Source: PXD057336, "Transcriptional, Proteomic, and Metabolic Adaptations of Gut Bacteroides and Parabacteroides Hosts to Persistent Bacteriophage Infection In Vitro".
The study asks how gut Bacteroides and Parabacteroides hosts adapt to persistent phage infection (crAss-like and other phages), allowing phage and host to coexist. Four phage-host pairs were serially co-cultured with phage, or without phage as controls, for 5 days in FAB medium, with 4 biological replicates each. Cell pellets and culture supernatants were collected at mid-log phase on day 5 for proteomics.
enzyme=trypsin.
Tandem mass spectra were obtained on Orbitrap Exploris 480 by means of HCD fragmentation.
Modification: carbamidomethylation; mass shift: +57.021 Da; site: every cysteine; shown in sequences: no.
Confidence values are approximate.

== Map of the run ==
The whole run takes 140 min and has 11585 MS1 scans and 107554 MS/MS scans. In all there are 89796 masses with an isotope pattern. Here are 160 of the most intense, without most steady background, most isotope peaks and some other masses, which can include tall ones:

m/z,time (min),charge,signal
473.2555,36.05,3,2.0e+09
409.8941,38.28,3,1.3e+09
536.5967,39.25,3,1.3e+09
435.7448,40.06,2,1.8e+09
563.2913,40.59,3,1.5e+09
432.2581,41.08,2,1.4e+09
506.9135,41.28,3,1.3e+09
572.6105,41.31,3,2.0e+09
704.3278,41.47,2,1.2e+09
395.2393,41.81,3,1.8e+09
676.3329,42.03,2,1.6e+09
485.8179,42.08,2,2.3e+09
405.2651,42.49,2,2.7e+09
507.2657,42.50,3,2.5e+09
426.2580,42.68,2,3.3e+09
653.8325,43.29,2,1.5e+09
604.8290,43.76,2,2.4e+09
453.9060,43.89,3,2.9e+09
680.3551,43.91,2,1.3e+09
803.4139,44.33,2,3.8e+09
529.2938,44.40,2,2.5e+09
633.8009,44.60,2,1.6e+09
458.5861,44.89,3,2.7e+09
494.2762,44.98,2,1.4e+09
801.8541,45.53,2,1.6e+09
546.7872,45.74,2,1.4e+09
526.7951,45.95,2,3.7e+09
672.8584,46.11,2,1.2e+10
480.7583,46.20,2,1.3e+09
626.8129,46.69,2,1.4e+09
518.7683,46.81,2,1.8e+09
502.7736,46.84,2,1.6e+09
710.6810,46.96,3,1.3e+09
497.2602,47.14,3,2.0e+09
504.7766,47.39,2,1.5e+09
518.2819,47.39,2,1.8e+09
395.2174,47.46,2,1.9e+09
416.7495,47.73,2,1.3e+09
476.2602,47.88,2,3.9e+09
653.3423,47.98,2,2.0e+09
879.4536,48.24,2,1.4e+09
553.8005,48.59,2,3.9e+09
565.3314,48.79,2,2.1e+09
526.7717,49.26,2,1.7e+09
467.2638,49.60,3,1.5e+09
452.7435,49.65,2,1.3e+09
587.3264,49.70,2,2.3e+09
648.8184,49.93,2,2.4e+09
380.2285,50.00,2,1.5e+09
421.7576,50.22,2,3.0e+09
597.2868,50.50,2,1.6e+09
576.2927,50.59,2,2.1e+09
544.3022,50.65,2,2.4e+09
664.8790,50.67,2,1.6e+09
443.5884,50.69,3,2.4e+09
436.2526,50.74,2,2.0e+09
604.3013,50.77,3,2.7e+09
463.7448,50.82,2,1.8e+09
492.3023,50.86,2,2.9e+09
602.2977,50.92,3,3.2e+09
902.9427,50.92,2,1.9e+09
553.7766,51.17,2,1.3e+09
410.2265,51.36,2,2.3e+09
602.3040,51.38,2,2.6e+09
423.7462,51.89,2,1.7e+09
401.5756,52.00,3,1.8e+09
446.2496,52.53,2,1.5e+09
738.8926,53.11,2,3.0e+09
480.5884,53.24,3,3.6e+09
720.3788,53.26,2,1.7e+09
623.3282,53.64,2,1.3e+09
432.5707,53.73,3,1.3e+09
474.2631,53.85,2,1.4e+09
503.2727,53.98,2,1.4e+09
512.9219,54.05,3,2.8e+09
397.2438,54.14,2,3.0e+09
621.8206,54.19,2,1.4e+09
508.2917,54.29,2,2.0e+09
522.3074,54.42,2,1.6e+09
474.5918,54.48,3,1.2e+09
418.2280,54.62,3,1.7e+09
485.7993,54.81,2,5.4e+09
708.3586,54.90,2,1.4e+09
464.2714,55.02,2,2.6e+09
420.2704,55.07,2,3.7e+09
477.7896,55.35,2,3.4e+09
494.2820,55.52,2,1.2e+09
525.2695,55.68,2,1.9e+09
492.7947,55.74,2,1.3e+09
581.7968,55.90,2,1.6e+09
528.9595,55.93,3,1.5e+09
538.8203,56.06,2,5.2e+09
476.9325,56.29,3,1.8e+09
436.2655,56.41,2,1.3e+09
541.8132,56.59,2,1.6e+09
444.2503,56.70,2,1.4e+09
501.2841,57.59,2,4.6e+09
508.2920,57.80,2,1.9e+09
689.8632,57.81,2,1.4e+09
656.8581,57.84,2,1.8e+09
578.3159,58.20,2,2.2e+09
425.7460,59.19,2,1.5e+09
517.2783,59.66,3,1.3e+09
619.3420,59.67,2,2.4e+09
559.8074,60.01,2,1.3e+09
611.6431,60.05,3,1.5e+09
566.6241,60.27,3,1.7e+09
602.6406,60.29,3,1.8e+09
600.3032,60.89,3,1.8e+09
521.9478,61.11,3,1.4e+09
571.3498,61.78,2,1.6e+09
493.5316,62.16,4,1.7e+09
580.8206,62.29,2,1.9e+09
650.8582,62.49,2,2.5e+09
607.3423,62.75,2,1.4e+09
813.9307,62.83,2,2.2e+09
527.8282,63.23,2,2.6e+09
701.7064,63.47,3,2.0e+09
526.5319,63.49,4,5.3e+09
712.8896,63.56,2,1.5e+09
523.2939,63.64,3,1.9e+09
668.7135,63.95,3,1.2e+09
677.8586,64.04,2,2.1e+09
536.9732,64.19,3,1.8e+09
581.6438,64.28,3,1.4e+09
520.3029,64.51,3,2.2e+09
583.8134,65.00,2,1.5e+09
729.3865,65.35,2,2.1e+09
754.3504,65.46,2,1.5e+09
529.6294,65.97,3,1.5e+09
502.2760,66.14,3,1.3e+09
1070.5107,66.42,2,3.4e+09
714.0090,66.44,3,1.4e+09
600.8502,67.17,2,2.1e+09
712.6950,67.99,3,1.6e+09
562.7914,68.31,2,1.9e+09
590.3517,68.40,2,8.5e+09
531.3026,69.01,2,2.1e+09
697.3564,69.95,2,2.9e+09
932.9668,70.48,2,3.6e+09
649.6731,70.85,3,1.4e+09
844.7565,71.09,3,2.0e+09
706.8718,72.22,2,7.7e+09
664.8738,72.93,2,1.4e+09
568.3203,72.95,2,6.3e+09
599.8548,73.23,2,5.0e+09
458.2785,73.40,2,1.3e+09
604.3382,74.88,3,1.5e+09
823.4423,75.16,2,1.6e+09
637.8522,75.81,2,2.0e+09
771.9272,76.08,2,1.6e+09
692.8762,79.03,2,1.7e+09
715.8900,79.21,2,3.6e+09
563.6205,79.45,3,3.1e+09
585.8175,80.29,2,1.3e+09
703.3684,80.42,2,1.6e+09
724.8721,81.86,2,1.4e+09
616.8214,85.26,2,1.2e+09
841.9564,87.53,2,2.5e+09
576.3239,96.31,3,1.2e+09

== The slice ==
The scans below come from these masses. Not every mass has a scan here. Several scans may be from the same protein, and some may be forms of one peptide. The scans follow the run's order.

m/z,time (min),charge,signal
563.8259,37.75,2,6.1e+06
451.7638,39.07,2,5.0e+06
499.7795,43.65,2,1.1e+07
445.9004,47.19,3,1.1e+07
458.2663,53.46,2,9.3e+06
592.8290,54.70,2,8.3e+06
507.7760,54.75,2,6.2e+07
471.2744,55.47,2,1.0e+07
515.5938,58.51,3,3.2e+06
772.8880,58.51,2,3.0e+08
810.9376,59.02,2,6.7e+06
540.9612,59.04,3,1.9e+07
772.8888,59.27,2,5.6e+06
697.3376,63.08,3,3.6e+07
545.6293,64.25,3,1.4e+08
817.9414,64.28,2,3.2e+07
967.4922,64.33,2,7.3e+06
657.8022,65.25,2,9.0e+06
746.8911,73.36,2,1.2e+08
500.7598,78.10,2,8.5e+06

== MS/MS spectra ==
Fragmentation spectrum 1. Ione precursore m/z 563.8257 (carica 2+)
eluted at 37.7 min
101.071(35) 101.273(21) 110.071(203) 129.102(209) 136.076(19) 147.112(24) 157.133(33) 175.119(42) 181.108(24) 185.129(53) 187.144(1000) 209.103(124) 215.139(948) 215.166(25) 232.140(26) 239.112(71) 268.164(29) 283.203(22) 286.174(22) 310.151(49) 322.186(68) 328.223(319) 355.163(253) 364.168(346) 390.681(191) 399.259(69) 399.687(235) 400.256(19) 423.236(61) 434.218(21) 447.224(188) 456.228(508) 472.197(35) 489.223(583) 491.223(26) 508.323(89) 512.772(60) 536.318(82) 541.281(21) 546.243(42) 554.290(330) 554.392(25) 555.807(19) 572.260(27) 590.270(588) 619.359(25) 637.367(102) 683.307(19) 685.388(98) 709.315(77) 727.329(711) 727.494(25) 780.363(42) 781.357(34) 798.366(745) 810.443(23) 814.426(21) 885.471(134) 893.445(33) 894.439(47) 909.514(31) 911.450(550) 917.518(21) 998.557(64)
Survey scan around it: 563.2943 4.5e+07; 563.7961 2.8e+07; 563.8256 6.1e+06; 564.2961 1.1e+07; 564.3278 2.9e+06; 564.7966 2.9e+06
Assigned peaks: 147.112 [y1], 685.388 [y7], 814.426 [y8], 885.471 [y9], 998.557 [y10], 810.443 [b8], 909.514 [b9], 129.102 [y1-H2O]
Matches:
1. KIAEPAAEVAK - fairly high
Protein: Multifunctional fusion protein (secF, A0A3E4L2A3, Bacteroides intestinalis)
Likely interfering peptide: TIIAHTPCGR [z=2] - 175.119 [y1], 215.139 [b2], 232.140 [y2], 328.223 [b3], 399.259 [b4], 489.223 [y4], 536.318 [b5], 590.270 [y5], 637.367 [b6], 727.329 [y6], 798.366 [y7], 911.450 [y8]

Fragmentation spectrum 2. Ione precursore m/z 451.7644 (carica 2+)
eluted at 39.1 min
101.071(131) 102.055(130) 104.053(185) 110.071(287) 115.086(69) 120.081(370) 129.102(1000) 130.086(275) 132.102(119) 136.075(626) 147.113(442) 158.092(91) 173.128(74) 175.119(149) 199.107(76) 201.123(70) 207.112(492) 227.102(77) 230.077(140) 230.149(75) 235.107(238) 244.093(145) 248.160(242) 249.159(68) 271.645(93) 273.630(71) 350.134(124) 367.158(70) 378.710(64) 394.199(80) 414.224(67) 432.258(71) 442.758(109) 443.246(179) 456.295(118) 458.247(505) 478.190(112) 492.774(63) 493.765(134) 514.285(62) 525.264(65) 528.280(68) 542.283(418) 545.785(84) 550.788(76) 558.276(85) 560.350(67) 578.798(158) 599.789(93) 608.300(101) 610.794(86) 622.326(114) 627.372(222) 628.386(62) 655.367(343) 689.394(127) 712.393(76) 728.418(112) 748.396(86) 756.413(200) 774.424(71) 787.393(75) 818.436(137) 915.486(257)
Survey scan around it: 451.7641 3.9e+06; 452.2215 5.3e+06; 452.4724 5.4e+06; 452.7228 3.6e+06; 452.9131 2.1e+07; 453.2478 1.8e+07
Assigned peaks: 147.113 [y1], 248.160 [y2], 414.224 [b3], 542.283 [b4], 271.645 [b4++], 655.367 [b5], 756.413 [b6], 378.710 [b6++], 129.102 [y1-H2O], 130.086 [y1-NH3], 230.149 [y2-H2O], 514.285 [a4], 627.372 [a5], 728.418 [a6], 442.758 [precursor-H2O++], 443.246 [precursor-NH3++], 101.071 [Imm-Q]
Matches:
1. RWAQLTK - high
Protein: Multifunctional fusion protein (secF, A0A3E4L2A3, Bacteroides intestinalis)

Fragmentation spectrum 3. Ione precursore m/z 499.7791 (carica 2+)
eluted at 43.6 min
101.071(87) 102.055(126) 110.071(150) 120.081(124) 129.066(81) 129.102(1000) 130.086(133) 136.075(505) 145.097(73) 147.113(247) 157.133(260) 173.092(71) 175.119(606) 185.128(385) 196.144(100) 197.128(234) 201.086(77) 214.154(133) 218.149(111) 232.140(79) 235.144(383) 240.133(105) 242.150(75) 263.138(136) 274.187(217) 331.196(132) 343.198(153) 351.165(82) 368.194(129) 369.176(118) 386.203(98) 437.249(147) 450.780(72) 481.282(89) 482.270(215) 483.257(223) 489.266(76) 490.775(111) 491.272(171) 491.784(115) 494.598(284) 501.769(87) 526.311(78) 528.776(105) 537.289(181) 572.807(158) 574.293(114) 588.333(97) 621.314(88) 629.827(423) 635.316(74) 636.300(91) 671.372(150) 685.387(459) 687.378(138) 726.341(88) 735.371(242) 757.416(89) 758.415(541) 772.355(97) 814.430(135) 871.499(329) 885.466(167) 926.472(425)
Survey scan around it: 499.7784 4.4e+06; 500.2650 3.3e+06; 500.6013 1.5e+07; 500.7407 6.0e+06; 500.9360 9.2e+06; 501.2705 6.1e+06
Against scan 1, this peptide measures about 128.09 Da lighter. The peaks in common include that scan's y1, y7, y8 and y9.
Assigned peaks: 147.113 [y1], 218.149 [y2], 588.333 [y6], 685.387 [y7], 343.198 [y7++], 814.430 [y8], 885.466 [y9], 185.128 [b2], 129.102 [y1-H2O], 130.086 [y1-NH3], 157.133 [a2], 490.775 [precursor-H2O++], 240.133 [internal PAA], 369.176 [internal AEPA], 102.055 [Imm-E]
Matches:
1. IAEPAAEVAK - high
Protein: Multifunctional fusion protein (secF, A0A3E4L2A3, Bacteroides intestinalis)

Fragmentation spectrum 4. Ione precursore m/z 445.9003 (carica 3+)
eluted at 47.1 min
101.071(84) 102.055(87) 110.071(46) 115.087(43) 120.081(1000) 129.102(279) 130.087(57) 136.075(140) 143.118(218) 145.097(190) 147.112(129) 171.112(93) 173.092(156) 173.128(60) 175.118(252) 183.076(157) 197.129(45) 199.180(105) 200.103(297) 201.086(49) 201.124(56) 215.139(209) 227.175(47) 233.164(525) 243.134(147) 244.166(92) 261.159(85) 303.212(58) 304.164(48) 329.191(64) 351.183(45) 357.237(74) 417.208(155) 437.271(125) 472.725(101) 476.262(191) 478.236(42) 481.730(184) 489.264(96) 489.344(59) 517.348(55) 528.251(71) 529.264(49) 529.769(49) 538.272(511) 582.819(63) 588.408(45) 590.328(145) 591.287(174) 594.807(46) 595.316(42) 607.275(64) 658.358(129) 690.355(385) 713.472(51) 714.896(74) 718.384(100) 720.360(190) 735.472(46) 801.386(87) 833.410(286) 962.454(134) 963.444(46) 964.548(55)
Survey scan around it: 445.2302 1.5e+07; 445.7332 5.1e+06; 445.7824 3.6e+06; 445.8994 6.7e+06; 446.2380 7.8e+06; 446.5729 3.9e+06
Assigned peaks: 175.118 [y1], 304.164 [y2], 590.328 [y5], 718.384 [y6], 833.410 [y7], 417.208 [y7++], 962.454 [y8], 481.730 [y8++], 538.272 [y9++], 261.159 [b2], 351.183 [y6-NH3++], 472.725 [y8-H2O++], 529.264 [y9-H2O++], 233.164 [a2], 199.180 [internal IL-CO], 215.139 [internal LE-CO], 227.175 [internal IL], 243.134 [internal LE], 101.071 [Imm-Q], 102.055 [Imm-E], 120.081 [Imm-F], 529.769 [y9-H2O++ isotope]
Matches:
1. FILEDQTGKER - high
Protein: Biotin--[acetyl-CoA-carboxylase] ligase (DWX27_11465, A0A3E4I6Q8, Bacteroides intestinalis)
Likely interfering peptide: AQVDFGPR [z=2] - 200.103 [b2], 329.191 [y3], 476.262 [y4], 591.287 [y5], 690.355 [y6]

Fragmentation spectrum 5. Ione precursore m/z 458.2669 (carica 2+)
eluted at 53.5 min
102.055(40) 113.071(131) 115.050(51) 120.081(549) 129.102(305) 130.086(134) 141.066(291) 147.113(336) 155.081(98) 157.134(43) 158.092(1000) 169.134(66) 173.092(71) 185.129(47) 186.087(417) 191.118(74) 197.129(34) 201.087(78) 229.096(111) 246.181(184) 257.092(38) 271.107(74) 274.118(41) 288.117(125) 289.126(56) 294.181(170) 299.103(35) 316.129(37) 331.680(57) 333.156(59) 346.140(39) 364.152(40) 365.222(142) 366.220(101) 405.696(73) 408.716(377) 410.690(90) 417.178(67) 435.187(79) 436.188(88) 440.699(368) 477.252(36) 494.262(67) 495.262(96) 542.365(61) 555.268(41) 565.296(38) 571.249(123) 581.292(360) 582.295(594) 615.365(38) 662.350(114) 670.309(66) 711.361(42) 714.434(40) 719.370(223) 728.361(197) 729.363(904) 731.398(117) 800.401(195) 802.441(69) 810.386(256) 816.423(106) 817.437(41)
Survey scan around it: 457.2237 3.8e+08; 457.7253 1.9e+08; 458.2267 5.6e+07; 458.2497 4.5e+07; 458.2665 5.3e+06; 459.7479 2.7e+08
Assigned peaks: no ion series assigned
Matches: unidentified

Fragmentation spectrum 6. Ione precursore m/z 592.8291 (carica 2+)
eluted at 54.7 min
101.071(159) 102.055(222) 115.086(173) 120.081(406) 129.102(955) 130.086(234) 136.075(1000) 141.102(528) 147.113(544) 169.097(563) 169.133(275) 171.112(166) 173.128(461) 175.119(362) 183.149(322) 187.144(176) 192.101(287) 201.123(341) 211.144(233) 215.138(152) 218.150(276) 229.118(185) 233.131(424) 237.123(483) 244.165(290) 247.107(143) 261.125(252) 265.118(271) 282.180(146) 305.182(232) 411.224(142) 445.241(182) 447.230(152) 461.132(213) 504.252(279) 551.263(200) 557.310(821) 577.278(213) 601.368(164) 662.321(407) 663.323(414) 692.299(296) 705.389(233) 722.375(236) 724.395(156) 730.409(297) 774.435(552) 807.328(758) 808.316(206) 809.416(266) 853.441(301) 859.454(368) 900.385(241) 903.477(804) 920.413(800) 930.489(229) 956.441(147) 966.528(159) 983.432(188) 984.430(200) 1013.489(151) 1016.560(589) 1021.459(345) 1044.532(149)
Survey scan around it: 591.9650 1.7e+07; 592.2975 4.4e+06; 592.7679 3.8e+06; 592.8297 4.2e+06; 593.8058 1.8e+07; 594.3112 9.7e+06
Assigned peaks: 147.113 [y1], 218.150 [y2], 305.182 [y3], 774.435 [y8], 903.477 [y9], 1016.560 [y10], 557.310 [y11++], 169.097 [b2], 282.180 [b3], 411.224 [b4], 129.102 [y1-H2O], 130.086 [y1-NH3], 201.123 [y2-NH3], 141.102 [a2], 102.055 [Imm-E]
Matches:
1. APLEGDVVVSAK - high
Protein: Multifunctional fusion protein (secF, A0A3E4L2A3, Bacteroides intestinalis)
Likely interfering peptide: YTIDDCIER [z=2] - 175.119 [y1], 265.118 [b2], 577.278 [y4], 692.299 [y5], 807.328 [y6], 920.413 [y7], 1021.459 [y8]

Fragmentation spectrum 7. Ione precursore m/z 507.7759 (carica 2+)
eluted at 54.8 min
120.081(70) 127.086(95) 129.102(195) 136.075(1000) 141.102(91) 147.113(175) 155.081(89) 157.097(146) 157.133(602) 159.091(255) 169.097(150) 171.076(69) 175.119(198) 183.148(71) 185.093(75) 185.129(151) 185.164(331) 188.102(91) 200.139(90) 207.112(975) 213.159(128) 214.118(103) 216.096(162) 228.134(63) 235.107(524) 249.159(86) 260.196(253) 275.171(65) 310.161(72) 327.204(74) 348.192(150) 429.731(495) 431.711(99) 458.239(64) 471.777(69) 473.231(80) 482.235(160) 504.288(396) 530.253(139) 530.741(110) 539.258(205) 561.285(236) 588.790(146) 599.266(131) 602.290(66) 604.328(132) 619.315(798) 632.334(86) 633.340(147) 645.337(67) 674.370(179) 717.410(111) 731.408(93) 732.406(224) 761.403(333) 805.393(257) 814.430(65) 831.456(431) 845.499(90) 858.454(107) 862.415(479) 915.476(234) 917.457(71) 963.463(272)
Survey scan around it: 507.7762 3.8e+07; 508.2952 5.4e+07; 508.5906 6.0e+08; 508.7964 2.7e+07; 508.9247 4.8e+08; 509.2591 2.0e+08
Assigned peaks: 147.113 [y1], 260.196 [y2], 561.285 [y5], 674.370 [y6], 761.403 [y7], 858.454 [y8], 429.731 [y8++], 915.476 [y9], 458.239 [y9++], 157.097 [b2], 129.102 [a2]
Matches:
1. VGPSIADDIK - high
Protein: Multifunctional fusion protein (secF, A0A3E4L2A3, Bacteroides intestinalis)

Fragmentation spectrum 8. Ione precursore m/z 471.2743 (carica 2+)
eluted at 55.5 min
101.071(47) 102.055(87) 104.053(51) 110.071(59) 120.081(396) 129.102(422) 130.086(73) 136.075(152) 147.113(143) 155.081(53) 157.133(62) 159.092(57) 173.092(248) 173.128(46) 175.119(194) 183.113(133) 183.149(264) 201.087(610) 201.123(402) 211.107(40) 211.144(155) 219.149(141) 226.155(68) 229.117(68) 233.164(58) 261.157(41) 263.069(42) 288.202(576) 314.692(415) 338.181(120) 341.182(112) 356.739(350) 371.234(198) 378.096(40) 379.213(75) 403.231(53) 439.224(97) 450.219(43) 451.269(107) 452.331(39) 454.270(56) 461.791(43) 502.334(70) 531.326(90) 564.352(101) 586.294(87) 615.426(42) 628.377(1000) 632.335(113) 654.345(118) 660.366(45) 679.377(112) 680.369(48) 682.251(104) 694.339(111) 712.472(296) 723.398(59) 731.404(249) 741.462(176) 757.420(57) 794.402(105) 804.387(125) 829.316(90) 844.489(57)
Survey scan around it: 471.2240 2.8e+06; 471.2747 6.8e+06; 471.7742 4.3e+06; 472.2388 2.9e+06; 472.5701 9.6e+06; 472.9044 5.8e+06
Assigned peaks: 175.119 [y1], 288.202 [y2], 403.231 [y3], 531.326 [y4], 628.377 [y5], 314.692 [y5++], 741.462 [y6], 371.234 [y6++], 201.087 [b2], 654.345 [b6], 261.157 [b5-H2O++], 173.092 [a2], 341.182 [internal PKD], 102.055 [Imm-E]
Matches:
1. AELPKDLR - high
Protein: Multifunctional fusion protein (secF, A0A3E4L2A3, Bacteroides intestinalis)
Likely interfering peptide: M[+15.9949]DDLIYR [z=2] - 263.069 [b2], 338.181 [y2], 378.096 [b3], 451.269 [y3], 564.352 [y4], 679.377 [y5], 794.402 [y6]

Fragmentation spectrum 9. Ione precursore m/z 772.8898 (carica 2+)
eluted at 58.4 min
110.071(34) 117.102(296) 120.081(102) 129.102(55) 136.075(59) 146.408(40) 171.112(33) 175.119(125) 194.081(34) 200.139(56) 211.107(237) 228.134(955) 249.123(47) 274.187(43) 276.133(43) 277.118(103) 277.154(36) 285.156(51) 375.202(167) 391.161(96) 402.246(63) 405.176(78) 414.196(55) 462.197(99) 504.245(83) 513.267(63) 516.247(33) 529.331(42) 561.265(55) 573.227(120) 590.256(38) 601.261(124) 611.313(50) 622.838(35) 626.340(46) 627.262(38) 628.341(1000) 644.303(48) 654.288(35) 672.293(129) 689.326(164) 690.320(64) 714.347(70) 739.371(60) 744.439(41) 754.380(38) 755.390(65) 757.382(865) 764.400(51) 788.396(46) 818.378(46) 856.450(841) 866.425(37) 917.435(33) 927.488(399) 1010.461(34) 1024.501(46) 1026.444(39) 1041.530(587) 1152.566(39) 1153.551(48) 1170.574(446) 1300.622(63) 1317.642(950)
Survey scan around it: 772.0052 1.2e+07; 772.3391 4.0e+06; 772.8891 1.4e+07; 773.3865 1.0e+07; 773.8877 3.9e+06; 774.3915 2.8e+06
Assigned peaks: 175.119 [y1], 274.187 [y2], 402.246 [y3], 628.341 [y5], 757.382 [y6], 856.450 [y7], 927.488 [y8], 1041.530 [y9], 1170.574 [y10], 1317.642 [y11], 228.134 [b2], 375.202 [b3], 504.245 [b4], 689.326 [b6], 788.396 [b7], 917.435 [b8], 611.313 [y5-NH3], 739.371 [y6-H2O], 1024.501 [y9-NH3], 1152.566 [y10-H2O], 1153.551 [y10-NH3], 1300.622 [y11-NH3], 714.347 [y12-H2O++], 211.107 [b2-NH3], 601.261 [b5-NH3], 672.293 [b6-NH3], 200.139 [a2], 171.112 [internal AV], 249.123 [internal FE-CO], 276.133 [internal QF], 277.118 [internal FE], 285.156 [internal NAV], 391.161 [internal FEN], 405.176 [internal QFE], 414.196 [internal ENAV], 462.197 [internal FENA], 120.081 [Imm-F]
Matches:
1. VQFENAVEPEQVR - high
Protein: Multifunctional fusion protein (secF, A0A3E4L2A3, Bacteroides intestinalis)

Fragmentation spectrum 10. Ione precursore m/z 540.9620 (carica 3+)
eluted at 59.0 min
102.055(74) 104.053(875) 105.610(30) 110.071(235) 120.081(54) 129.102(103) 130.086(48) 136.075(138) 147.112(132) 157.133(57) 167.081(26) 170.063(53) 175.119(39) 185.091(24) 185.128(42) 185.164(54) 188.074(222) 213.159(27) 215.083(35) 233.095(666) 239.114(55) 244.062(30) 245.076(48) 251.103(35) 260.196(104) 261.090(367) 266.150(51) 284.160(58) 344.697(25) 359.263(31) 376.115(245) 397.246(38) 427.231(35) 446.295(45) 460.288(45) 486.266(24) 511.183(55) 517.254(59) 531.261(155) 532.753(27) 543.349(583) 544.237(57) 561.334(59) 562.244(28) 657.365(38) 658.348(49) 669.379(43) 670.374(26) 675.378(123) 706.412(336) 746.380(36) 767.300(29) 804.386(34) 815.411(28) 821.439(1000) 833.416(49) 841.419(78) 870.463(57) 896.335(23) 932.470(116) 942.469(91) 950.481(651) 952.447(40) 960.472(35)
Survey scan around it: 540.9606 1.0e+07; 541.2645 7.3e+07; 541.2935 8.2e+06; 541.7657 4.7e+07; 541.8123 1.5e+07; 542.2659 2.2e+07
Assigned peaks: 175.119 [y1], 460.288 [y4], 561.334 [y5], 675.378 [y6], 746.380 [b6], 833.416 [b7], 657.365 [y6-H2O], 658.348 [y6-NH3], 120.081 [b2-H2O++], 815.411 [b7-H2O]
Matches:
1. KQLFNDSLNTTLAR - fairly high
Protein: Multifunctional fusion protein (secF, A0A3E4L2A3, Bacteroides intestinalis)
Likely interfering peptide: MEDYPSVLK [z=2] - 147.112 [y1], 260.196 [y2], 261.090 [b2], 359.263 [y3], 376.115 [b3], 446.295 [y4], 543.349 [y5], 706.412 [y6], 821.439 [y7], 950.481 [y8]

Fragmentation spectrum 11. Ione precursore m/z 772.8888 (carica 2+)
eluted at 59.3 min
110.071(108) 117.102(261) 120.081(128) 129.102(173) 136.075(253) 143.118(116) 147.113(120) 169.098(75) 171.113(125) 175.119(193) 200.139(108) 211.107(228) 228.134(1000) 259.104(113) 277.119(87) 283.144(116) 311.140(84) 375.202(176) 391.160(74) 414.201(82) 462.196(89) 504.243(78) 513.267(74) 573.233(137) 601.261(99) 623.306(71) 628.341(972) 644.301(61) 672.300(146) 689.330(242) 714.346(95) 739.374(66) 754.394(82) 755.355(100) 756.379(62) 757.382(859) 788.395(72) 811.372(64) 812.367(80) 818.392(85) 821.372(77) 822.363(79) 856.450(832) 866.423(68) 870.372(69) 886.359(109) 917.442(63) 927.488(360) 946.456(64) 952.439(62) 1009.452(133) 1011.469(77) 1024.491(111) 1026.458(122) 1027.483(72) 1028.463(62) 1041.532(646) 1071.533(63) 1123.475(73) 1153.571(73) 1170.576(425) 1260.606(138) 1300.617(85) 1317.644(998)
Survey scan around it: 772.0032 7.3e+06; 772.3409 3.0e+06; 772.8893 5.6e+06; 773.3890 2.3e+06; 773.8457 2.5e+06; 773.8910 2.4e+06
The same precursor as scan 9. The peaks in common include scan 9's y1, y5, y6, y7, y8, y9, y10 and y11.
Assigned peaks: 175.119 [y1], 628.341 [y5], 757.382 [y6], 856.450 [y7], 927.488 [y8], 1041.532 [y9], 1170.576 [y10], 1317.644 [y11], 228.134 [b2], 375.202 [b3], 504.243 [b4], 689.330 [b6], 788.395 [b7], 917.442 [b8], 739.374 [y6-H2O], 1300.617 [y11-NH3], 714.346 [y12-H2O++], 211.107 [b2-NH3], 601.261 [b5-NH3], 672.300 [b6-NH3], 200.139 [a2], 143.118 [internal AV-CO], 171.113 [internal AV], 277.119 [internal FE], 391.160 [internal FEN], 414.201 [internal ENAV], 462.196 [internal FENA], 120.081 [Imm-F]
Matches:
1. VQFENAVEPEQVR - high
Protein: Multifunctional fusion protein (secF, A0A3E4L2A3, Bacteroides intestinalis)

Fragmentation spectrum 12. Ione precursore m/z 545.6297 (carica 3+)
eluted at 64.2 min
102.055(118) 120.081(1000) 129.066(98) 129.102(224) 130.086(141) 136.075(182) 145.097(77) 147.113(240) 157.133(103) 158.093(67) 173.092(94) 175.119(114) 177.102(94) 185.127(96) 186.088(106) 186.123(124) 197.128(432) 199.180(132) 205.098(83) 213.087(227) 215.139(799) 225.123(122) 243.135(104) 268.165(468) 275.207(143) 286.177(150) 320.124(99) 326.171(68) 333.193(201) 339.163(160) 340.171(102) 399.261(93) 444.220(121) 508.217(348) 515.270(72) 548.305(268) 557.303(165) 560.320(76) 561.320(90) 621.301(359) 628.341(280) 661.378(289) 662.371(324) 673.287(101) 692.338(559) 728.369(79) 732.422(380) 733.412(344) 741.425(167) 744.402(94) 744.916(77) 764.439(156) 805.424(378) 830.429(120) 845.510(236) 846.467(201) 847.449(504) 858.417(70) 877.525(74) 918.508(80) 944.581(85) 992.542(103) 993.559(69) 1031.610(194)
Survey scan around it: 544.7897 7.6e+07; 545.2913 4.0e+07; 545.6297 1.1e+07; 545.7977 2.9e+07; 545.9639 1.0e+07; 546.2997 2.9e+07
Assigned peaks: 147.113 [y1], 275.207 [y2], 548.305 [y5], 661.378 [y6], 732.422 [y7], 845.510 [y8], 944.581 [y9], 1031.610 [y10], 744.402 [y15++], 205.098 [b2], 320.124 [b3], 129.102 [y1-H2O], 130.086 [y1-NH3], 673.287 [b7-H2O], 177.102 [a2], 268.165 [internal VSV-H2O], 286.177 [internal VSV], 399.261 [internal VSVI], 120.081 [Imm-F]
Matches:
1. FGDANVSVIAIGTDKK - high
Protein: Multifunctional fusion protein (secF, A0A3E4L2A3, Bacteroides intestinalis)

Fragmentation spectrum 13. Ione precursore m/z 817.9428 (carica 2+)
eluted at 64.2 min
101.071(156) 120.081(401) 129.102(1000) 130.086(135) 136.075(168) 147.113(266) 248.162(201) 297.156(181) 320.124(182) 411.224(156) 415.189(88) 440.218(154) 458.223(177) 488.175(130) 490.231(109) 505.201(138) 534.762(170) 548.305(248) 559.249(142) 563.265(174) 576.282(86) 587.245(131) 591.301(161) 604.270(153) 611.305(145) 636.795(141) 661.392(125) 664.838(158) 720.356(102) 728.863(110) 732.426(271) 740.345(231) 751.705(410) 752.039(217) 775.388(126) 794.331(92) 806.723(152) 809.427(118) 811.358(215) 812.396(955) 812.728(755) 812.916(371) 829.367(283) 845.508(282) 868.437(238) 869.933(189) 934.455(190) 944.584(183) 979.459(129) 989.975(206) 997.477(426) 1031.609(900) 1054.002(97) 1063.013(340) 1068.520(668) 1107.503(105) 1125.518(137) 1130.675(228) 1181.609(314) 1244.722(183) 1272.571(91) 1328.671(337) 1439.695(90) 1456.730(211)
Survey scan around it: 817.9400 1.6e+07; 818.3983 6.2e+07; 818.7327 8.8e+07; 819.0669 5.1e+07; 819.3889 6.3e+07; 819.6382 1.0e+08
Same neutral mass as scan 12, in a different charge state and at about the same time. The peaks in common include that scan's b3, y1, y5, y6, y7, y8, y9 and y10.
Assigned peaks: 147.113 [y1], 548.305 [y5], 661.392 [y6], 732.426 [y7], 845.508 [y8], 944.584 [y9], 1031.609 [y10], 1130.675 [y11], 1244.722 [y12], 320.124 [b3], 505.201 [b5], 604.270 [b6], 129.102 [y1-H2O], 130.086 [y1-NH3], 488.175 [b5-NH3], 587.245 [b6-NH3], 809.427 [precursor-NH3++], 120.081 [Imm-F]
Matches:
1. FGDANVSVIAIGTDKK - high
Protein: Multifunctional fusion protein (secF, A0A3E4L2A3, Bacteroides intestinalis)
Likely interfering peptide: EAKEQENPAQFLAEKEAEYTK [z=3] - 248.162 [y2], 411.224 [y3], 458.223 [b4], 611.305 [y5], 740.345 [y6], 829.367 [b7], 868.437 [y7], 997.477 [y8], 1068.520 [y9], 1125.518 [b10], 1181.609 [y10], 1328.671 [y11], 1456.730 [y12]

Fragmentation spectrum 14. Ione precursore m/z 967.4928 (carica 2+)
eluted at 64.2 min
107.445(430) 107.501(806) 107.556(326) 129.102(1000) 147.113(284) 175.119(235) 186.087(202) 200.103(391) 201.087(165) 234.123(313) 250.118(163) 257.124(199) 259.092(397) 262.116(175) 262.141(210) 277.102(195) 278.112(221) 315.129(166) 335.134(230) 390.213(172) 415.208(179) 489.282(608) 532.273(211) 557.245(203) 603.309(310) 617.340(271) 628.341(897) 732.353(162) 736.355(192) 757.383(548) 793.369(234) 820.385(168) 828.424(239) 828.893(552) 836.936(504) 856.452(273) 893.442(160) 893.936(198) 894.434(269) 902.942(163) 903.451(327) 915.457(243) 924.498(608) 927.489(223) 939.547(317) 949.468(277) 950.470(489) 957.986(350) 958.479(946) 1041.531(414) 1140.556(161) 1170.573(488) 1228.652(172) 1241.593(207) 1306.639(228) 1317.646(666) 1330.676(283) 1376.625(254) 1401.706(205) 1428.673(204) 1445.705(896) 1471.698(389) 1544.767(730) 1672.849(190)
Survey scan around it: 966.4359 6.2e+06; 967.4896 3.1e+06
Compared with scan 9, this peptide measures about 389.21 Da heavier. Shared peaks include scan 9's y1, y5, y6, y7, y8, y9, y10 and y11. Shifted by that mass: scan 9's b2 to 617.340 (b5 here), b8 to 1306.639 (b11 here).
Assigned peaks: 175.119 [y1], 628.341 [y5], 757.383 [y6], 856.452 [y7], 927.489 [y8], 1041.531 [y9], 1170.573 [y10], 1317.646 [y11], 1445.705 [y12], 1544.767 [y13], 1672.849 [y14], 836.936 [y14++], 262.116 [b2], 390.213 [b3], 489.282 [b4], 617.340 [b5], 1306.639 [b11], 1428.673 [y12-NH3], 828.424 [y14-NH3++], 234.123 [a2], 958.479 [precursor-H2O++], 186.087 [internal NA], 315.129 [internal ENA]
Matches:
1. NFKVQFENAVEPEQVR - high
Protein: Multifunctional fusion protein (secF, A0A3E4L2A3, Bacteroides intestinalis)

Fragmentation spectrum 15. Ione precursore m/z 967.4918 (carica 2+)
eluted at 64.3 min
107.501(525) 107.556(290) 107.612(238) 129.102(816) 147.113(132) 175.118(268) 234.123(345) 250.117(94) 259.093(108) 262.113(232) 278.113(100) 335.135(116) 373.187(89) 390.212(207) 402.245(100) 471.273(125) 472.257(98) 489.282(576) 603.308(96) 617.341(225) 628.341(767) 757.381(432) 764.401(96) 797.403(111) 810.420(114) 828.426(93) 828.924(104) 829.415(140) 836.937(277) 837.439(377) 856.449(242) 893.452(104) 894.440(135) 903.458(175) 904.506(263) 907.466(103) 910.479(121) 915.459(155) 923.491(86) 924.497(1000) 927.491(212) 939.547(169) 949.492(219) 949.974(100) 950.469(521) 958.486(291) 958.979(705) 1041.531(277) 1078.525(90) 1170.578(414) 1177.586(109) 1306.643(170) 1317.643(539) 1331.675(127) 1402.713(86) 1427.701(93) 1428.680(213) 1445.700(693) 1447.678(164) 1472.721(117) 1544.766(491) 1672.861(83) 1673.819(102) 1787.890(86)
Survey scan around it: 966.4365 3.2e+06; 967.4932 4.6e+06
Same precursor as scan 14 and at about the same time. The peaks in common include that scan's y8, y9, y10, y11, y12, y13, y14 and y14++.
Assigned peaks: 175.118 [y1], 402.245 [y3], 628.341 [y5], 757.381 [y6], 856.449 [y7], 927.491 [y8], 1041.531 [y9], 1170.578 [y10], 1317.643 [y11], 1445.700 [y12], 1544.766 [y13], 1672.861 [y14], 836.937 [y14++], 910.479 [y15++], 390.212 [b3], 489.282 [b4], 617.341 [b5], 764.401 [b6], 893.452 [b7], 1078.525 [b9], 1177.586 [b10], 1306.643 [b11], 1427.701 [y12-H2O], 1428.680 [y12-NH3], 828.426 [y14-NH3++], 373.187 [b3-NH3], 471.273 [b4-H2O], 472.257 [b4-NH3], 234.123 [a2], 958.486 [precursor-H2O++], 958.979 [precursor-NH3++], 828.924 [y14-NH3++ isotope], 837.439 [y14++ isotope]
Matches:
1. NFKVQFENAVEPEQVR - high
Protein: Multifunctional fusion protein (secF, A0A3E4L2A3, Bacteroides intestinalis)

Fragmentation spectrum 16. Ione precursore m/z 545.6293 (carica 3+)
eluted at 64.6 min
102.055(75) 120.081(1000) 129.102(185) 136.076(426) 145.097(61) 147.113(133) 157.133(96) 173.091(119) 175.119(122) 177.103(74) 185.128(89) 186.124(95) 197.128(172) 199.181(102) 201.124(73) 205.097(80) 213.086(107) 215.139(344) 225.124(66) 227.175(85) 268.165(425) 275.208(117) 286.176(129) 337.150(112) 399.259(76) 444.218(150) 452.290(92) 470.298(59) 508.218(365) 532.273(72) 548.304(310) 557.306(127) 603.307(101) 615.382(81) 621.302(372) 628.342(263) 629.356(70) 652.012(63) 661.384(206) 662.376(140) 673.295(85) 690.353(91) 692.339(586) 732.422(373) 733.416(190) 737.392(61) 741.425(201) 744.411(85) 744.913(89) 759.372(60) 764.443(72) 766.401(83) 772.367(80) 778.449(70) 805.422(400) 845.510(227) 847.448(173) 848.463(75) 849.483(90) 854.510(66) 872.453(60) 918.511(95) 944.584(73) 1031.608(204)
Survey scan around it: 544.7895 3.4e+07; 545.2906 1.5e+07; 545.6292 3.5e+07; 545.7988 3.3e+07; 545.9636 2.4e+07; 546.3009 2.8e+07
Same precursor as scan 12 and at about the same time. Recurring here: scan 12's y2, y5, y6, y7, y8, y9, y10 and y15++.
Assigned peaks: 147.113 [y1], 275.208 [y2], 548.304 [y5], 661.384 [y6], 732.422 [y7], 845.510 [y8], 944.584 [y9], 1031.608 [y10], 744.411 [y15++], 205.097 [b2], 129.102 [y1-H2O], 673.295 [b7-H2O], 772.367 [b8-H2O], 177.103 [a2], 268.165 [internal VSV-H2O], 286.176 [internal VSV], 399.259 [internal VSVI], 120.081 [Imm-F], 744.913 [y15++ isotope]
Matches:
1. FGDANVSVIAIGTDKK - high
Protein: Multifunctional fusion protein (secF, A0A3E4L2A3, Bacteroides intestinalis)
Likely interfering peptide: AIEKADMLYAEIDR [z=3] - 175.119 [y1], 185.128 [b2], 532.273 [y4], 603.307 [y5], 759.372 [b7], 872.453 [b8]

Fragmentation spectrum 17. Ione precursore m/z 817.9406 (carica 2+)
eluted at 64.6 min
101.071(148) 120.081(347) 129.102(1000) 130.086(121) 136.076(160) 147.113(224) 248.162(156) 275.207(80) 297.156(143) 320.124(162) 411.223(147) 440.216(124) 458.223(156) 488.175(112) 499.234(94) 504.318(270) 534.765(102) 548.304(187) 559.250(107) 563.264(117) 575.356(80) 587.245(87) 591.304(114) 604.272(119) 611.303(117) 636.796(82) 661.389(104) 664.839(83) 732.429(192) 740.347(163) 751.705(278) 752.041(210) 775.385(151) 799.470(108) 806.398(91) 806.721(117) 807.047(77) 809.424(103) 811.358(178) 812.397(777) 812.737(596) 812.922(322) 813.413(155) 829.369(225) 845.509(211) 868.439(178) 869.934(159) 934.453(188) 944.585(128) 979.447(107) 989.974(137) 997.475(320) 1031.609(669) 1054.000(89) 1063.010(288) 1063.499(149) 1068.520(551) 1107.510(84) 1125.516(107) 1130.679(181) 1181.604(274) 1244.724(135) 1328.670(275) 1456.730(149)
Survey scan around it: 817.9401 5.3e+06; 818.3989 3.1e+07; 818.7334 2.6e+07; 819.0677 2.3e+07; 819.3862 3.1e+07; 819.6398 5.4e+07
The same neutral mass as scan 16, at another charge and at about the same time. Recurring here: that scan's y1, y2, y5, y6, y7, y8, y9 and y10.
Assigned peaks: 147.113 [y1], 275.207 [y2], 548.304 [y5], 661.389 [y6], 732.429 [y7], 845.509 [y8], 944.585 [y9], 1031.609 [y10], 1130.679 [y11], 1244.724 [y12], 320.124 [b3], 604.272 [b6], 129.102 [y1-H2O], 130.086 [y1-NH3], 488.175 [b5-NH3], 587.245 [b6-NH3], 809.424 [precursor-NH3++], 120.081 [Imm-F]
Matches:
1. FGDANVSVIAIGTDKK - high
Protein: Multifunctional fusion protein (secF, A0A3E4L2A3, Bacteroides intestinalis)
Likely interfering peptide: EAKEQENPAQFLAEKEAEYTK [z=3] - 248.162 [y2], 411.223 [y3], 458.223 [b4], 611.303 [y5], 740.347 [y6], 829.369 [b7], 868.439 [y7], 1068.520 [y9], 1125.516 [b10], 1181.604 [y10], 1328.670 [y11], 1456.730 [y12]

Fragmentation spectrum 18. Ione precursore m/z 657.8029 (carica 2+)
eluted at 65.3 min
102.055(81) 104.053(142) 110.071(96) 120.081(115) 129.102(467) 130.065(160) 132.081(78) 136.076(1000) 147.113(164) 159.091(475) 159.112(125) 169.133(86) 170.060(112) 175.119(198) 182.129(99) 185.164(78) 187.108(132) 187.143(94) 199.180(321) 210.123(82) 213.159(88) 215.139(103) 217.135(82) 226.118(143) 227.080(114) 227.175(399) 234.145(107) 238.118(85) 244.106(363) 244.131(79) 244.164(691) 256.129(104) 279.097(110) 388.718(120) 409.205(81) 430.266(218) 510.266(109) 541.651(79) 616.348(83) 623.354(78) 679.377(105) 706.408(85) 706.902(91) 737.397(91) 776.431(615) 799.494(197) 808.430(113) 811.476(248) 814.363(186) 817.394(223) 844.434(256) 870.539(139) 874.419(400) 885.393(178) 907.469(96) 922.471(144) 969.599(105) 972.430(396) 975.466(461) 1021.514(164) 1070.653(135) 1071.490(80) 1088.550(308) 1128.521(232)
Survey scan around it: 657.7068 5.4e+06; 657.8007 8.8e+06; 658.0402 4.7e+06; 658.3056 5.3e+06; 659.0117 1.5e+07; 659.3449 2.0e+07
Assigned peaks: 147.113 [y1], 244.164 [y2], 814.363 [y6], 885.393 [y7], 972.430 [y8], 1071.490 [y9], 1128.521 [y10], 244.106 [b2], 129.102 [y1-H2O], 102.055 [Imm-E], 136.076 [Imm-Y], 159.091 [Imm-W]
Matches:
1. WGVSAYEYDPK - high
Protein: Multifunctional fusion protein (secF, A0A3E4L2A3, Bacteroides intestinalis)

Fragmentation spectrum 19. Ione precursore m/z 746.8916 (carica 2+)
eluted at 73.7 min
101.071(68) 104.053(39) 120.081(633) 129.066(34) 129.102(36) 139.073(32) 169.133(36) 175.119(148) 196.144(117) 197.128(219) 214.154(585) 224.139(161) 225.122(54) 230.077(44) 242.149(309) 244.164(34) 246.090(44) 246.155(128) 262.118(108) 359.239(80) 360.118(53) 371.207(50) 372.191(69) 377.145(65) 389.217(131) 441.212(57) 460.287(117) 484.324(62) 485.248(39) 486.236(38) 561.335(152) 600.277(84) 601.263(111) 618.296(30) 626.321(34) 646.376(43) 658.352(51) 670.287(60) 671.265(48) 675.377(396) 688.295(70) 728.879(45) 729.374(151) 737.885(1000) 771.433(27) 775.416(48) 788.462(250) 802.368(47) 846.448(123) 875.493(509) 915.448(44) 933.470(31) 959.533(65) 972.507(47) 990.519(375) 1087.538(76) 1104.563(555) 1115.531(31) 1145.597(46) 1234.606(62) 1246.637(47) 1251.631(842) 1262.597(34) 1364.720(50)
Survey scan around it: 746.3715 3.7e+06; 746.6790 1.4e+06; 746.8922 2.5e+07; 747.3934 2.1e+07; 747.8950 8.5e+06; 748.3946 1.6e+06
Relative to scan 10, this peptide measures about 128.10 Da lighter. Shared peaks include scan 10's y1, y4, y5 and y6.
Assigned peaks: 175.119 [y1], 246.155 [y2], 359.239 [y3], 460.287 [y4], 561.335 [y5], 675.377 [y6], 788.462 [y7], 875.493 [y8], 990.519 [y9], 1104.563 [y10], 1251.631 [y11], 626.321 [y11++], 1364.720 [y12], 242.149 [b2], 389.217 [b3], 658.352 [y6-NH3], 771.433 [y7-NH3], 972.507 [y9-H2O], 1087.538 [y10-NH3], 1234.606 [y11-NH3], 224.139 [b2-H2O], 225.122 [b2-NH3], 371.207 [b3-H2O], 372.191 [b3-NH3], 485.248 [b4-H2O], 486.236 [b4-NH3], 600.277 [b5-H2O], 601.263 [b5-NH3], 688.295 [b6-NH3], 101.071 [a1], 214.154 [a2], 737.885 [precursor-H2O++], 230.077 [internal ND], 262.118 [internal FN], 377.145 [internal FND], 120.081 [Imm-F]
Matches:
1. QLFNDSLNTTLAR - high
Protein: Multifunctional fusion protein (secF, A0A3E4L2A3, Bacteroides intestinalis)
Likely interfering peptide: MNTGEIAEGAMVLR [z=2] - 246.090 [b2], 775.416 [y7], 846.448 [y8], 959.533 [y9], 1145.597 [y11], 1246.637 [y12]

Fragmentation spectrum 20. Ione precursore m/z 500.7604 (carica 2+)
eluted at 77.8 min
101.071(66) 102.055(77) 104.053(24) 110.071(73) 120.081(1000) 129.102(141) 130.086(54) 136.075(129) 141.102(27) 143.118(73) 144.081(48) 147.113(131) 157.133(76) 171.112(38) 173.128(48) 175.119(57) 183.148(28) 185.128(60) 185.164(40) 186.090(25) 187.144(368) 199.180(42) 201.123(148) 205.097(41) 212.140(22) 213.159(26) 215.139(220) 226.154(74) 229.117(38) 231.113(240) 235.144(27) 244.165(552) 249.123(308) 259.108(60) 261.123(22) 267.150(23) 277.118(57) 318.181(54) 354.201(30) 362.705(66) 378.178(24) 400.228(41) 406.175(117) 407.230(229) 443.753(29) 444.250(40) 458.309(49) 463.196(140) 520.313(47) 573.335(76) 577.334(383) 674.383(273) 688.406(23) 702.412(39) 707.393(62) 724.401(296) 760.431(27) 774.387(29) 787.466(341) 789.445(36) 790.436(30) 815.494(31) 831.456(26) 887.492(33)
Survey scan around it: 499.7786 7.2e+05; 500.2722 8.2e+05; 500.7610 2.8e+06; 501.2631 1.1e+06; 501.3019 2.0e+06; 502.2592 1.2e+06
Assigned peaks: 147.113 [y1], 244.165 [y2], 407.230 [y3], 520.313 [y4], 577.334 [y5], 724.401 [y6], 362.705 [y6++], 277.118 [b2], 129.102 [y1-H2O], 130.086 [y1-NH3], 226.154 [y2-H2O], 259.108 [b2-H2O], 406.175 [b3-H2O], 463.196 [b4-H2O], 102.055 [a1], 249.123 [a2], 143.118 [internal GL-CO], 171.112 [internal GL], 205.097 [internal FG], 261.123 [internal YP], 318.181 [internal FGL], 120.081 [Imm-F], 136.075 [Imm-Y]
Matches:
1. EFFGLYPK - high
Protein: Multifunctional fusion protein (secF, A0A3E4L2A3, Bacteroides intestinalis)
Likely interfering peptide: TLITDVLAR [z=2] - 175.119 [y1], 215.139 [b2], 458.309 [y4], 573.335 [y5], 674.383 [y6], 787.466 [y7]

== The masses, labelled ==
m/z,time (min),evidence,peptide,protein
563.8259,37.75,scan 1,KIAEPAAEVAK,secF
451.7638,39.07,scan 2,RWAQLTK,secF
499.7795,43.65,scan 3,IAEPAAEVAK,secF
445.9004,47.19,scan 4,FILEDQTGKER,Biotin--[acetyl-CoA-carboxylase] ligase (A0A3E4I6Q8)
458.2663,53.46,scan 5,unknown,-
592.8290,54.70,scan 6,APLEGDVVVSAK,secF
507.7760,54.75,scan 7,VGPSIADDIK,secF
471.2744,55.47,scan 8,AELPKDLR,secF
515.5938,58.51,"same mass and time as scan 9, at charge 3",VQFENAVEPEQVR,secF
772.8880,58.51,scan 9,VQFENAVEPEQVR,secF
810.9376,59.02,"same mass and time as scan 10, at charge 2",KQLFNDSLNTTLAR,secF
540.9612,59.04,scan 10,KQLFNDSLNTTLAR,secF
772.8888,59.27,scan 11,VQFENAVEPEQVR,secF
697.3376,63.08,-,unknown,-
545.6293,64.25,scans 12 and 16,FGDANVSVIAIGTDKK,secF
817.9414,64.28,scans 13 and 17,FGDANVSVIAIGTDKK,secF
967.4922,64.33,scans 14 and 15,NFKVQFENAVEPEQVR,secF
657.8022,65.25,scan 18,WGVSAYEYDPK,secF
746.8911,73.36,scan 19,QLFNDSLNTTLAR,secF
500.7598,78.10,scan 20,EFFGLYPK,secF

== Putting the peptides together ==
- Scans 1, 2, 3, 6, 7, 8, 9, 10, 11, 12, 13, 14, 15, 16, 17, 18, 19 and 20: 13 peptides of Multifunctional fusion protein (secF, A0A3E4L2A3, Bacteroides intestinalis). These scans cover residues 346-353, 356-366, 384-395, 417-423, 716-731, 738-753, 812-821, 908-915, 919-932 and 989-999 of its 999 residues.